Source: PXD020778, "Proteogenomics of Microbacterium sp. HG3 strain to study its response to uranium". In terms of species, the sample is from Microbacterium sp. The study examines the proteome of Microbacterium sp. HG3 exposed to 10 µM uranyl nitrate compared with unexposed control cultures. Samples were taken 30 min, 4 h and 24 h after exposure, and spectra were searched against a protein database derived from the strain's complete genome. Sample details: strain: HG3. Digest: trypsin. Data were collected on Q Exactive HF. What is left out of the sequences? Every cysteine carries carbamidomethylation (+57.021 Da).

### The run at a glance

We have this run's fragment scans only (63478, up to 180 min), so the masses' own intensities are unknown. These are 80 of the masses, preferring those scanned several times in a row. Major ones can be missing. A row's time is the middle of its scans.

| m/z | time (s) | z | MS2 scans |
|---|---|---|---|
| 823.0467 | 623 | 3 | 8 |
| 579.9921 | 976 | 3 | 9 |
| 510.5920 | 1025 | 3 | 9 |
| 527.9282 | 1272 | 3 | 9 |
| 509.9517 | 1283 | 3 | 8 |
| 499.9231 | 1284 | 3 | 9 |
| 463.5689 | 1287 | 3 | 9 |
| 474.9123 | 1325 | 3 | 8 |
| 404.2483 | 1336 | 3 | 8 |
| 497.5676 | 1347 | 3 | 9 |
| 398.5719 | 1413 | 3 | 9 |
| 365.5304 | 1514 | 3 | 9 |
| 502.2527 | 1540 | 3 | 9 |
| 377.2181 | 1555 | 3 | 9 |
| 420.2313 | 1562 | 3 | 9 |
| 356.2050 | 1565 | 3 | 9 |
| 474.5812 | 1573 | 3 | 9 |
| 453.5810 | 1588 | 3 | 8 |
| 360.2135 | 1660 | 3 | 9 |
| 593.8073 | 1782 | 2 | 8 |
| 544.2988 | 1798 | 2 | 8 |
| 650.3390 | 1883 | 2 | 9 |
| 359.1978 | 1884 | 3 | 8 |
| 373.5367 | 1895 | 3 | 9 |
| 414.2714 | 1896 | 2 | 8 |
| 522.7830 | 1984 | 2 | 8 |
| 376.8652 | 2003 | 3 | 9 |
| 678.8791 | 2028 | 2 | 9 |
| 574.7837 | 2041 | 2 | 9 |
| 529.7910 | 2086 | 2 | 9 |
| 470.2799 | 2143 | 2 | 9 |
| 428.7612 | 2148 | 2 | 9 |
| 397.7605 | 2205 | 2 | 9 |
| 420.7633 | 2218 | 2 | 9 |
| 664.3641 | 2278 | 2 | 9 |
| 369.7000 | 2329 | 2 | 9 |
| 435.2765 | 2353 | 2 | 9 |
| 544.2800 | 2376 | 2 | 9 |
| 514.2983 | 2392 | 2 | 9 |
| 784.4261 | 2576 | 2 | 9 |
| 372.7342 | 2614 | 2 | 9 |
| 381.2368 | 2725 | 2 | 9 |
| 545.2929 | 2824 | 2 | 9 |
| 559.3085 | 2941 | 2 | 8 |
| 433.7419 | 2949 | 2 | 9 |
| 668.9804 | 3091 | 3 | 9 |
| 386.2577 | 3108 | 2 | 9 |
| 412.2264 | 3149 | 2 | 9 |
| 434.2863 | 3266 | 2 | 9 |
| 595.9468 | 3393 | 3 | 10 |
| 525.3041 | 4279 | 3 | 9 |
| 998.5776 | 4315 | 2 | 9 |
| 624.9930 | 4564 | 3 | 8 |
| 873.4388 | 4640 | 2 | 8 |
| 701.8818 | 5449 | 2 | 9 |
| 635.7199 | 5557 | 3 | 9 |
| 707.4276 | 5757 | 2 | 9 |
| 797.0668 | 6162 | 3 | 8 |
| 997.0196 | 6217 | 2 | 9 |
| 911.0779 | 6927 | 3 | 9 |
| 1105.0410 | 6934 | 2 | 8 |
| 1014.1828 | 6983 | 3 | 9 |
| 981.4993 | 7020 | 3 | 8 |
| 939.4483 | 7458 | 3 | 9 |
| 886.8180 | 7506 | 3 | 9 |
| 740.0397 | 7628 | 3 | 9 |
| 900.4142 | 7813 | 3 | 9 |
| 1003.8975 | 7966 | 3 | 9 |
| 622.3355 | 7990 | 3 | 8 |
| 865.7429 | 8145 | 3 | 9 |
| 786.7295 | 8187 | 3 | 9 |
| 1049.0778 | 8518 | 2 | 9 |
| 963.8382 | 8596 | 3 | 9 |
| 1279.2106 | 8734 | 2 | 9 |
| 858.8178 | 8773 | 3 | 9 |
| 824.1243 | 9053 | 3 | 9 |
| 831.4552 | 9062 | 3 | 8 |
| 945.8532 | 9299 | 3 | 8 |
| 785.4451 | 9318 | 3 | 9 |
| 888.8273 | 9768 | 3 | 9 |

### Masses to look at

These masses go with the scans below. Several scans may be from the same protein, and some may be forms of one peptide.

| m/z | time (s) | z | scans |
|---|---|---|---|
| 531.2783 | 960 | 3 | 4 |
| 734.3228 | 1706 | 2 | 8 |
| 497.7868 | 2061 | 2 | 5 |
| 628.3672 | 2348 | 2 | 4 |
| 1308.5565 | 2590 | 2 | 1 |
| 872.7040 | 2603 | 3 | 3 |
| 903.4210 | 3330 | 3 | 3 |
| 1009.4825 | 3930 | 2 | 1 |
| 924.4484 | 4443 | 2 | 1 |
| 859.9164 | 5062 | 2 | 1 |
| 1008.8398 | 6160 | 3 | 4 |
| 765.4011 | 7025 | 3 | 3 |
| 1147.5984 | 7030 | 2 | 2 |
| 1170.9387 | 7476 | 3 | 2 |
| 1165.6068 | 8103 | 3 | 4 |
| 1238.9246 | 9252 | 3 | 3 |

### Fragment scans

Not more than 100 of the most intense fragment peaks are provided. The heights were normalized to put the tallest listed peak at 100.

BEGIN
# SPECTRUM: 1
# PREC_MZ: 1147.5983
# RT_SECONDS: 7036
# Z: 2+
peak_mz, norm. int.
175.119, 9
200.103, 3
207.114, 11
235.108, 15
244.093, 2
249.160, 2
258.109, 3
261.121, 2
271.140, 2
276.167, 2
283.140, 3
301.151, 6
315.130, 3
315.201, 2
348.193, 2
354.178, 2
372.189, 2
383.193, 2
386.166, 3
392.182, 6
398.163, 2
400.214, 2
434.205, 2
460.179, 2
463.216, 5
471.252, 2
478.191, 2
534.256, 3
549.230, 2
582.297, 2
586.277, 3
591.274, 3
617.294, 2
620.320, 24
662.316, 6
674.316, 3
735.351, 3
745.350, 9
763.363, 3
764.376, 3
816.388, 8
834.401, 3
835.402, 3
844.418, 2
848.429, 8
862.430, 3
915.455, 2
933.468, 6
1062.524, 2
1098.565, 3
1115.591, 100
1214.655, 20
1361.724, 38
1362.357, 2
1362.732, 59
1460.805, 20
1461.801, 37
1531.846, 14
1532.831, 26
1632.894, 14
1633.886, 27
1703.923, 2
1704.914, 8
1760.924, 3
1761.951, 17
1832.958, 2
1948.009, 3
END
Top hit: AYLDAGATAVFVPGILDMNVTR
Probability correct: 0.99
Lower-ranked matches: none in contention
Assigned peaks:
175.119 → y1
200.103 → int. AGA
207.114 → a2
235.108 → b2
244.093 → int. DAG
276.167 → y2
301.151 → int. AGAT
315.130 → int. DAGA
348.193 → b3
392.182 → int. YLD
463.216 → b4
534.256 → b5
591.274 → b6
620.320 → y5
662.316 → b7
735.351 → y6
745.350 → b8-H2O
763.363 → b8
816.388 → b9-H2O
834.401 → b9
835.402 → b9 iso1
848.429 → y7
915.455 → b10-H2O
933.468 → b10
1062.524 → b11-H2O
1098.565 → y10-NH3
1115.591 → y10
1214.655 → y11
1361.724 → y12
1362.732 → y12 iso1
1460.805 → y13
1531.846 → y14
1632.894 → y15
1703.923 → y16
1760.924 → y17

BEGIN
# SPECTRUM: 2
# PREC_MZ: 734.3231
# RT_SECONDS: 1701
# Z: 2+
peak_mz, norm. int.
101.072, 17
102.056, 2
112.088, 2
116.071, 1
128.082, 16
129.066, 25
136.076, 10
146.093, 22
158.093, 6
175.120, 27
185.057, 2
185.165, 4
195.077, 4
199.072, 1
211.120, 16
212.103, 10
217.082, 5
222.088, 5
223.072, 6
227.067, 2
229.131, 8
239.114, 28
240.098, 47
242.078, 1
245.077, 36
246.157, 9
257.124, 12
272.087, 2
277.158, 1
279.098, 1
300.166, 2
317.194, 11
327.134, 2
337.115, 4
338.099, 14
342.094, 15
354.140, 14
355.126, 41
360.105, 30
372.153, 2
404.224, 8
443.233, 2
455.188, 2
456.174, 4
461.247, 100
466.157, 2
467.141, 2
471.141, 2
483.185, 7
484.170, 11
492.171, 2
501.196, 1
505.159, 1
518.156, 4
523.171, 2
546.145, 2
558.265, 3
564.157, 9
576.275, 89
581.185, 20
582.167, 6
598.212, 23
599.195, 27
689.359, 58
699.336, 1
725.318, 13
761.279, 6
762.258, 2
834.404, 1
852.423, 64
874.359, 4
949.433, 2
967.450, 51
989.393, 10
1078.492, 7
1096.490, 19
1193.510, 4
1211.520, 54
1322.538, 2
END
Top hit: QQDEDYIDGSAAR
Probability correct: 0.99
Lower-ranked matches: none in contention
Assigned peaks:
101.072 → a1
102.056 → immonium E
112.088 → immonium R-NH3
136.076 → immonium Y
158.093 → y1-NH3
175.120 → y1
217.082 → int. DE-CO
227.067 → int. DE-H2O
229.131 → a2
239.114 → b2-H2O
240.098 → b2-NH3
245.077 → int. DE
246.157 → y2
257.124 → b2
279.098 → int. DY
300.166 → y3-NH3
317.194 → y3
342.094 → int. DED-H2O
354.140 → b3-H2O
355.126 → b3-NH3
360.105 → int. DED
372.153 → b3
404.224 → y4
443.233 → y5-H2O
461.247 → y5
483.185 → b4-H2O
484.170 → b4-NH3
501.196 → b4
523.171 → int. DEDY
558.265 → y6-H2O
576.275 → y6
598.212 → b5-H2O
599.195 → b5-NH3
689.359 → y7
725.318 → prec-H2O++
761.279 → b6-H2O
762.258 → b6-NH3
834.404 → y8-H2O
852.423 → y8
874.359 → b7-H2O
949.433 → y9-H2O
967.450 → y9
989.393 → b8-H2O
1078.492 → y10-H2O
1096.490 → y10
1193.510 → y11-H2O
1211.520 → y11

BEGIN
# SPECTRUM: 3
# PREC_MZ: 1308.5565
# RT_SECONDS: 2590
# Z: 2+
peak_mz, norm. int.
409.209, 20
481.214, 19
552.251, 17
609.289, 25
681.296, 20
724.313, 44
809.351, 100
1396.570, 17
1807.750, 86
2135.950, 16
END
Top hit: ANASHAEQPAQDDEDDVVDAEFDK
Probability correct: 0.90
Lower-ranked matches: none in contention
Assigned peaks:
409.209 → y3
481.214 → b5
552.251 → b6
609.289 → y5
681.296 → b7
724.313 → y6
809.351 → b8
1396.570 → y12
1807.750 → y16

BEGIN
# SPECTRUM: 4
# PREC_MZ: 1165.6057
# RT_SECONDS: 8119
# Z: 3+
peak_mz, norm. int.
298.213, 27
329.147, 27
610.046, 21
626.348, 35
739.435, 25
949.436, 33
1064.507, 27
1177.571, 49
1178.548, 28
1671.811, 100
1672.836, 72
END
Top hit: LALAEQIGAIAIDDSKVDPVQAVLDETMGLGADR
Probability correct: 0.60
Lower-ranked matches: another sequence or form (0.40)
Assigned peaks:
298.213 → b3
329.147 → int. AEQ
626.348 → b6
739.435 → b7
949.436 → y9
1177.571 → y11
1671.811 → y16

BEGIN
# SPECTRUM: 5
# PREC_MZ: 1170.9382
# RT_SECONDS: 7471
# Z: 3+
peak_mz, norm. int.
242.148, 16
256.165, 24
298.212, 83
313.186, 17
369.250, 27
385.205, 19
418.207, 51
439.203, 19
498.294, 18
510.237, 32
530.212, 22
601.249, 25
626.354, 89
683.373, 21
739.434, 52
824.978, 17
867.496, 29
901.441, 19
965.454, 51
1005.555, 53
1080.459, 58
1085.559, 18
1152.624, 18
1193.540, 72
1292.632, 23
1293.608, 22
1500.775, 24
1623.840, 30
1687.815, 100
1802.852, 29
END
Top hit: LALAEQIGAIAIDDSKVDPVQAVLDETM[Oxidation]GLGADR
Probability correct: 0.90
Lower-ranked matches: none in contention
Assigned peaks:
242.148 → int. QI
256.165 → int. ALA
298.212 → b3
313.186 → int. GAIA
369.250 → b4
418.207 → y4
498.294 → b5
626.354 → b6
739.434 → b7
867.496 → b9
901.441 → y9-CH4SO
965.454 → y9
1080.459 → y10
1193.540 → y11
1292.632 → y12
1623.840 → y16-CH4SO
1687.815 → y16
1802.852 → y17

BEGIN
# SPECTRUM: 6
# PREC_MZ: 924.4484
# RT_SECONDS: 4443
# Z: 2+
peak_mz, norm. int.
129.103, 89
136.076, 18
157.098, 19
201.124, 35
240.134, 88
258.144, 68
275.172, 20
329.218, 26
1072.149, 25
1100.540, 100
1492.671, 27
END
Top hit: VTGVEDFPADNEWIQK
Probability correct: 0.90
Lower-ranked matches: none in contention
Assigned peaks:
129.103 → y1-H2O
157.098 → int. GV
201.124 → b2
240.134 → b3-H2O
258.144 → b3
275.172 → y2
1100.540 → y9

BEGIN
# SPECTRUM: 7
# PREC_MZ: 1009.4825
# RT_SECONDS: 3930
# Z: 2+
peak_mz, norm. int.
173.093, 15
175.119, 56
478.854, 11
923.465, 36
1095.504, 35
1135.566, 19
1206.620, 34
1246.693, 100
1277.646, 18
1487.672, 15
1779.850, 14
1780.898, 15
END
Top hit: [Gln->pyro-Glu]-QAVDARNELDSAAYQVER
Probability correct: 0.60
Lower-ranked matches: another sequence or form (0.40)
Assigned peaks:
175.119 → y1
923.465 → y8
1095.504 → b10
1487.672 → b14

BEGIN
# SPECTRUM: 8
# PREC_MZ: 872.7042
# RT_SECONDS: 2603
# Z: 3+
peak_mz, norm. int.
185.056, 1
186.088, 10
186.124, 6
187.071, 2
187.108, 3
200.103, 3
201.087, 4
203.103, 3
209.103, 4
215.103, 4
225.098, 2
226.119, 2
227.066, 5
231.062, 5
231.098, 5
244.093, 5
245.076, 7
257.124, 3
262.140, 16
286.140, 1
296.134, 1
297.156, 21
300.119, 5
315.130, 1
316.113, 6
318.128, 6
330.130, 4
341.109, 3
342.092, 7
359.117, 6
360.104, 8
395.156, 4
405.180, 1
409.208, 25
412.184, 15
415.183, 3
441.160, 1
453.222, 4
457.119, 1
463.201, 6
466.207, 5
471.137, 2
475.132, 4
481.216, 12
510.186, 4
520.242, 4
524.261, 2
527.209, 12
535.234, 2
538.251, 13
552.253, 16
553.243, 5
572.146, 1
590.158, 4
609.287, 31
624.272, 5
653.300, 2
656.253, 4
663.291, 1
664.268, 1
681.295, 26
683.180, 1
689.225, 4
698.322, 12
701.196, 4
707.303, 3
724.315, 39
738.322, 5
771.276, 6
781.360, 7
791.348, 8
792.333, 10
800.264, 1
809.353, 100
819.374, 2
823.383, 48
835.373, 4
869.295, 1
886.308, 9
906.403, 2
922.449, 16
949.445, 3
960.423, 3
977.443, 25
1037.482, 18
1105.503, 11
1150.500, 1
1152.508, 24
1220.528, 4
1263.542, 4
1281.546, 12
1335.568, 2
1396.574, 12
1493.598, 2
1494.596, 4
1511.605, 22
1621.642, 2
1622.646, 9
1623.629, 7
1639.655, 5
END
The same neutral mass as scan 3, at another charge and at about the same time. Shared peaks include scan 3's b5, b6, b7, b8, y3, y5, y6 and y12.
Top hit: ANASHAEQPAQDDEDDVVDAEFDK
Probability correct: 0.99
Lower-ranked matches: none in contention
Assigned peaks:
186.088 → b2
187.071 → int. DA
187.108 → int. DV-CO
200.103 → int. AQ
201.087 → int. AE
209.103 → int. HA
215.103 → int. DV
225.098 → int. SH
226.119 → int. QP
227.066 → int. DE-H2O
231.062 → int. DD
244.093 → int. QD
245.076 → int. DE
257.124 → b3
262.140 → y2
286.140 → int. VDA
296.134 → int. ASH
297.156 → int. QPA
315.130 → int. AQD
316.113 → int. DAE
330.130 → int. DDV
342.092 → int. DDE-H2O
359.117 → int. QDD
360.104 → int. DDE
405.180 → b8++
409.208 → y3
412.184 → int. PAQD
415.183 → int. VDAE
453.222 → a5
463.201 → b5-H2O
466.207 → int. HAEQ
475.132 → int. DDED
481.216 → b5
520.242 → y4-H2O
524.261 → a6
527.209 → int. PAQDD
538.251 → y4
552.253 → b6
609.287 → y5
653.300 → a7
656.253 → int. PAQDDE
663.291 → b7-H2O
664.268 → b7-NH3
681.295 → b7
724.315 → y6
781.360 → a8
791.348 → b8-H2O
792.333 → b8-NH3
809.353 → b8
823.383 → y7
906.403 → b9
922.449 → y8
949.445 → a10
960.423 → b10-NH3
977.443 → b10
1037.482 → y9
1105.503 → b11
1152.508 → y10
1220.528 → b12
1263.542 → y11-H2O
1281.546 → y11
1396.574 → y12
1493.598 → y13-H2O
1511.605 → y13
1621.642 → y14-H2O
1622.646 → y14-NH3
1639.655 → y14

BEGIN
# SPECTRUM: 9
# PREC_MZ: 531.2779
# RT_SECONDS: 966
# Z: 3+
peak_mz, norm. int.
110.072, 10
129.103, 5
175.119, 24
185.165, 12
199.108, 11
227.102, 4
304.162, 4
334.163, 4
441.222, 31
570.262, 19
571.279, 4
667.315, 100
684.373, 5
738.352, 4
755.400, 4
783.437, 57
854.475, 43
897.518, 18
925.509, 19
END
Top hit: VLRELGDAAPEHER
Probability correct: 0.99
Lower-ranked matches: none in contention
Assigned peaks:
110.072 → immonium H
175.119 → y1
185.165 → a2
199.108 → int. PE-CO
227.102 → int. PE
304.162 → y2
334.163 → y5++
441.222 → y3
570.262 → y4
667.315 → y5
738.352 → y6
783.437 → b7
854.475 → b8
897.518 → a9
925.509 → b9

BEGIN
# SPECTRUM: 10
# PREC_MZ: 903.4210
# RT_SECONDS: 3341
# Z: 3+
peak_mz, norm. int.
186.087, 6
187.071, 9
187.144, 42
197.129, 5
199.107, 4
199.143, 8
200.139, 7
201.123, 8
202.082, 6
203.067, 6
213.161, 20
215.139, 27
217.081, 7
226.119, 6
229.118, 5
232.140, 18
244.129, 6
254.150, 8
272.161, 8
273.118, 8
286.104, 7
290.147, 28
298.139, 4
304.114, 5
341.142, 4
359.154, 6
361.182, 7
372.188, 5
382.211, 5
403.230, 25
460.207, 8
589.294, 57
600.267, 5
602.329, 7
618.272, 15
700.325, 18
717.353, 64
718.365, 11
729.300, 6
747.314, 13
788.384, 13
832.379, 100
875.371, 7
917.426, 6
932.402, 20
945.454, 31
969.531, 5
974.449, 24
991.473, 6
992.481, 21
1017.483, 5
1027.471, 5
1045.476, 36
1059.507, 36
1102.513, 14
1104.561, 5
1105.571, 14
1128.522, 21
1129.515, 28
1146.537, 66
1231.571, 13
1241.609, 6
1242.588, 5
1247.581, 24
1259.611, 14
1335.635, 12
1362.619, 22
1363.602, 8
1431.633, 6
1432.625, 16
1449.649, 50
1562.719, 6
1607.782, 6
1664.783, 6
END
Top hit: DKDTGTEQGITISDTSNLDQGEIDR
Probability correct: 0.99
Lower-ranked matches: none in contention
Assigned peaks:
186.087 → int. QG
187.071 → int. GE
187.144 → int. IT-CO
197.129 → int. IT-H2O
201.123 → int. IS
202.082 → int. SN
203.067 → int. SD
215.139 → int. IT
217.081 → int. DT
226.119 → b2-H2O
229.118 → int. LD
244.129 → b2
254.150 → int. GIT-H2O
272.161 → int. GIT
273.118 → y2-NH3
286.104 → int. SDT-H2O
290.147 → y2
304.114 → int. SDT
341.142 → b3-H2O
359.154 → b3
403.230 → y3
460.207 → b4
589.294 → y5
600.267 → b6-H2O
618.272 → b6
700.325 → y6-NH3
717.353 → y6
729.300 → b7-H2O
747.314 → b7
832.379 → y7
875.371 → b8
932.402 → b9
945.454 → y8
1017.483 → a10
1027.471 → b10-H2O
1045.476 → b10
1059.507 → y9
1128.522 → b11-H2O
1129.515 → b11-NH3
1146.537 → b11
1241.609 → b12-H2O
1242.588 → b12-NH3
1247.581 → y11
1259.611 → b12
1362.619 → y12
1431.633 → y13-H2O
1432.625 → y13-NH3
1449.649 → y13
1562.719 → b15

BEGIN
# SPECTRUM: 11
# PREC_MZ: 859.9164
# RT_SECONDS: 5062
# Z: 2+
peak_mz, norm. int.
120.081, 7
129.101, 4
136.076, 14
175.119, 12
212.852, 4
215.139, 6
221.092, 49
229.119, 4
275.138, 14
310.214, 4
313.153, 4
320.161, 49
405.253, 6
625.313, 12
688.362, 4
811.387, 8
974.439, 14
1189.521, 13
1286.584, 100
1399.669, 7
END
Top hit: YGVLPSQYADFATMR
Probability correct: 0.99
Lower-ranked matches: none in contention
Assigned peaks:
120.081 → immonium F
136.076 → immonium Y
175.119 → y1
221.092 → b2
310.214 → int. VLP
313.153 → int. PSQ
320.161 → b3
625.313 → y5
974.439 → y8
1189.521 → y10
1286.584 → y11
1399.669 → y12

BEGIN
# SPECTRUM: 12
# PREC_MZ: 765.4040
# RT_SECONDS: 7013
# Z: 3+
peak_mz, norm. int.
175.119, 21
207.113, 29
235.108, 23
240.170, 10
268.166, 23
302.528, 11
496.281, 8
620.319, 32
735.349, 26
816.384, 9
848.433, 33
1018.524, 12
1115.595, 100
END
The same neutral mass as scan 1, in a different charge state and at about the same time. Shared peaks include that scan's b2, y1, y5, y6, y7 and y10.
Top hit: AYLDAGATAVFVPGILDMNVTR
Probability correct: 0.90
Lower-ranked matches: none in contention
Assigned peaks:
175.119 → y1
207.113 → a2
235.108 → b2
268.166 → int. PGI
496.281 → int. PGILD
620.319 → y5
735.349 → y6
816.384 → b9-H2O
848.433 → y7
1018.524 → y9
1115.595 → y10

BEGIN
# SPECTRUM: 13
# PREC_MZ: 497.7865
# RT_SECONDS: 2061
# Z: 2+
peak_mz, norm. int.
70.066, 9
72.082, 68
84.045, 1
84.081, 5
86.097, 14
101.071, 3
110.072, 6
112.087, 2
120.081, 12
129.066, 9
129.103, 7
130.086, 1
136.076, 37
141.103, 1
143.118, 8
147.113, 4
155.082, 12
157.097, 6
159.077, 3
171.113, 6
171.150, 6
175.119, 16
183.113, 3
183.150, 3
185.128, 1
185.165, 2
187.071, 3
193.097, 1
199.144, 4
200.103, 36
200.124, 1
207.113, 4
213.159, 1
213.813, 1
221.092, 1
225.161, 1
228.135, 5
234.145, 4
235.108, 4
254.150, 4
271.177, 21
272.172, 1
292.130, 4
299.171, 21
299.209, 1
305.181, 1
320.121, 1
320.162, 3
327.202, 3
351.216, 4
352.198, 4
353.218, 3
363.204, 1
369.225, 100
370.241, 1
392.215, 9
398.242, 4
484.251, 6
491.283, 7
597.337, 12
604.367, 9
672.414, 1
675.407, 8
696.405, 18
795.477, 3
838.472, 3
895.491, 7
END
Top hit: AGAVVLDPPR
Probability correct: 0.99
Lower-ranked matches: none in contention
Assigned peaks:
70.066 → immonium P
72.082 → immonium V
86.097 → immonium L/I
101.071 → a2
112.087 → immonium R-NH3
129.066 → b2
143.118 → int. AV-CO
171.113 → int. AV
171.150 → int. VV-CO
175.119 → y1
185.165 → int. VL-CO
199.144 → int. VV
200.103 → b3
213.159 → int. VL
228.135 → int. GAV
271.177 → a4
272.172 → y2
299.171 → b4
327.202 → int. GAVV
351.216 → y3-H2O
352.198 → y3-NH3
369.225 → y3
398.242 → b5
484.251 → y4
597.337 → y5
696.405 → y6
795.477 → y7

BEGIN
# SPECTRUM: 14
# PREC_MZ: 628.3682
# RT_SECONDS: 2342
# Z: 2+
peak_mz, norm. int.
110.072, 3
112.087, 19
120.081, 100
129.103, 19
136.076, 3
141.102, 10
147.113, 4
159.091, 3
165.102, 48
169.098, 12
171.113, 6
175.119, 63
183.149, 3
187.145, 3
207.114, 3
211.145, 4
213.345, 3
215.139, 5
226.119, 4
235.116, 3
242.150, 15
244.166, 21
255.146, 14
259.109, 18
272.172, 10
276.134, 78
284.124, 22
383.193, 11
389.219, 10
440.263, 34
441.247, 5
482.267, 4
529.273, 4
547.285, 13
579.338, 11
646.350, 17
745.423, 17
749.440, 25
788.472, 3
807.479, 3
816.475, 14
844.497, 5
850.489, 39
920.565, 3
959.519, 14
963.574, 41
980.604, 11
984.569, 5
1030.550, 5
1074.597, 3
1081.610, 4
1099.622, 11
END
Top hit: FQLTGIRPAPR
Probability correct: 0.99
Lower-ranked matches: none in contention
Assigned peaks:
112.087 → immonium R-NH3
120.081 → immonium F
141.102 → int. PA-CO
169.098 → int. PA
171.113 → int. GI
175.119 → y1
187.145 → int. LT-CO
215.139 → int. LT
242.150 → int. QL
255.146 → y2-NH3
259.109 → b2-NH3
272.172 → y2
276.134 → b2
389.219 → b3
440.263 → y4
529.273 → b5-H2O
547.285 → b5
579.338 → y5-NH3
749.440 → y7-NH3
816.475 → b7
850.489 → y8-NH3
963.574 → y9-NH3
980.604 → y9
984.569 → b9
1081.610 → b10

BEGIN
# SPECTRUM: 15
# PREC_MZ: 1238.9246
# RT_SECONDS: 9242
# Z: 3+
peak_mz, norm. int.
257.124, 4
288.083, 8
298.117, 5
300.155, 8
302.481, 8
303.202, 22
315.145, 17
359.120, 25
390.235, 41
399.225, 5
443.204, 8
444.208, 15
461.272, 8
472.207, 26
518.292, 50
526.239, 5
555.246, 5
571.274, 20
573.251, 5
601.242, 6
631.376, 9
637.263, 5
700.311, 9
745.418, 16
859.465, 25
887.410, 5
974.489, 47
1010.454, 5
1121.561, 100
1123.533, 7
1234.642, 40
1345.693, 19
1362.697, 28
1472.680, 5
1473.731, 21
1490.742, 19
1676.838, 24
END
Top hit: GDDALVEYFNTQLTDGGEIWQQIFDNNLGASGVK
Probability correct: 0.99
Lower-ranked matches: none in contention
Assigned peaks:
257.124 → int. QQ
288.083 → b3
300.155 → int. DAL
303.202 → y3
315.145 → int. WQ
359.120 → b4
390.235 → y4
399.225 → int. DALV
443.204 → int. WQQ
444.208 → a5
461.272 → y5
472.207 → b5
518.292 → y6
571.274 → b6
631.376 → y7
700.311 → b7
745.418 → y8
859.465 → y9
974.489 → y10
1010.454 → b9
1121.561 → y11
1234.642 → y12
1362.697 → y13
1473.731 → y14-NH3
1490.742 → y14
1676.838 → y15

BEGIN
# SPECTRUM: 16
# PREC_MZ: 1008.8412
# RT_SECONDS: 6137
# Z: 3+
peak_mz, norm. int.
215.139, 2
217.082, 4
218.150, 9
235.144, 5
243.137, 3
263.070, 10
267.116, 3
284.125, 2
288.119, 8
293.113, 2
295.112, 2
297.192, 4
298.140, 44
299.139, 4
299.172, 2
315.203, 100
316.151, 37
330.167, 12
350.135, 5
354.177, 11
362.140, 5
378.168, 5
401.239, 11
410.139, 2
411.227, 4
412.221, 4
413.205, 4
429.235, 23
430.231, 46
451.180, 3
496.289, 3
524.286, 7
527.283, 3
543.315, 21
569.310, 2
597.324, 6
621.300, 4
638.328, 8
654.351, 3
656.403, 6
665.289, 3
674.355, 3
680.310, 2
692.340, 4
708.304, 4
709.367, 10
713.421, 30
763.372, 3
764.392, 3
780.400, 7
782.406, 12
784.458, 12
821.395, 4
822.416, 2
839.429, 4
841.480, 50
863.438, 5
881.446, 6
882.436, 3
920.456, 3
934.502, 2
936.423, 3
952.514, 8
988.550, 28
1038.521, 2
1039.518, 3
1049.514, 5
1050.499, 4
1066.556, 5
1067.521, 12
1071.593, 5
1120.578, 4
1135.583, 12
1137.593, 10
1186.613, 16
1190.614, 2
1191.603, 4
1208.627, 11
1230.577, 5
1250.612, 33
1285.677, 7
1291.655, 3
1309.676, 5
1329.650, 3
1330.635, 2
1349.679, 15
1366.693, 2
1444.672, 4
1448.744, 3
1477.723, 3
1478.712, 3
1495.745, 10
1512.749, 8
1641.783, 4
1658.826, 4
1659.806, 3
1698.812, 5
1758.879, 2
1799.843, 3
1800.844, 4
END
Top hit: VGEPTGAARLANAM[Oxidation]VGALGGDGGALTPGEAATR
Probability correct: 0.60
Lower-ranked matches: another sequence or form (0.40)
Assigned peaks:
822.416 → b9-NH3
839.429 → b9
934.502 → b10-H2O
952.514 → b10
1120.578 → b12-NH3
1137.593 → b12
1190.614 → b13-H2O
1191.603 → b13-NH3
1208.627 → b13
1330.635 → b30-H2O++
1495.745 → y17-H2O
1512.749 → prec++
1799.843 → y20-NH3
1800.844 → y20-NH3 iso1

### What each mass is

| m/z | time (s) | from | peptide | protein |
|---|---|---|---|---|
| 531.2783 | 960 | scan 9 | VLRELGDAAPEHER | Chaperone protein DnaK (A0A4Y4B509) |
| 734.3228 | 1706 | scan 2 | QQDEDYIDGSAAR | - |
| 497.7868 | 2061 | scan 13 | AGAVVLDPPR | - |
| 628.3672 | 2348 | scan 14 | FQLTGIRPAPR | Chaperone protein DnaK (A0A4Y4B509) |
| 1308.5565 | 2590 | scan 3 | ANASHAEQPAQDDEDDVVDAEFDK | Chaperone protein DnaK (A0A4Y4B509) |
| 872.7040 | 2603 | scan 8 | ANASHAEQPAQDDEDDVVDAEFDK | Chaperone protein DnaK (A0A4Y4B509) |
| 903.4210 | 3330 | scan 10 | DKDTGTEQGITISDTSNLDQGEIDR | Chaperone protein DnaK (A0A4Y4B509) |
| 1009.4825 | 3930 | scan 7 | [Gln->pyro-Glu]-QAVDARNELDSAAYQVER (uncertain) | Chaperone protein DnaK (A0A4Y4B509), if the peptide is right |
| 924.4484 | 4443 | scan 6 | VTGVEDFPADNEWIQK | - |
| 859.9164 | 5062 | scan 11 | YGVLPSQYADFATMR | 5'-3' exonuclease (A0AAD3X5B6) |
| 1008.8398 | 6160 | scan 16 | VGEPTGAARLANAM[Oxidation]VGALGGDGGALTPGEAATR (uncertain) | - |
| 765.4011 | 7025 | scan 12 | AYLDAGATAVFVPGILDMNVTR | - |
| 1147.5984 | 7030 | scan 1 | AYLDAGATAVFVPGILDMNVTR | - |
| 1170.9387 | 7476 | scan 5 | LALAEQIGAIAIDDSKVDPVQAVLDETM[Oxidation]GLGADR | - |
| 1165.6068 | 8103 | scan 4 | LALAEQIGAIAIDDSKVDPVQAVLDETMGLGADR (uncertain) | - |
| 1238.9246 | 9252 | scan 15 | GDDALVEYFNTQLTDGGEIWQQIFDNNLGASGVK | - |

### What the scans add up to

- Scans 3, 8, 9, 10 and 14: 4 peptides of Chaperone protein DnaK (dnaK_1, A0A4Y4B509, Microbacterium maritypicum). These scans cover residues 451-461, 484-508, 543-556 and 598-621 of its 621 residues. Scan 7 may belong here too.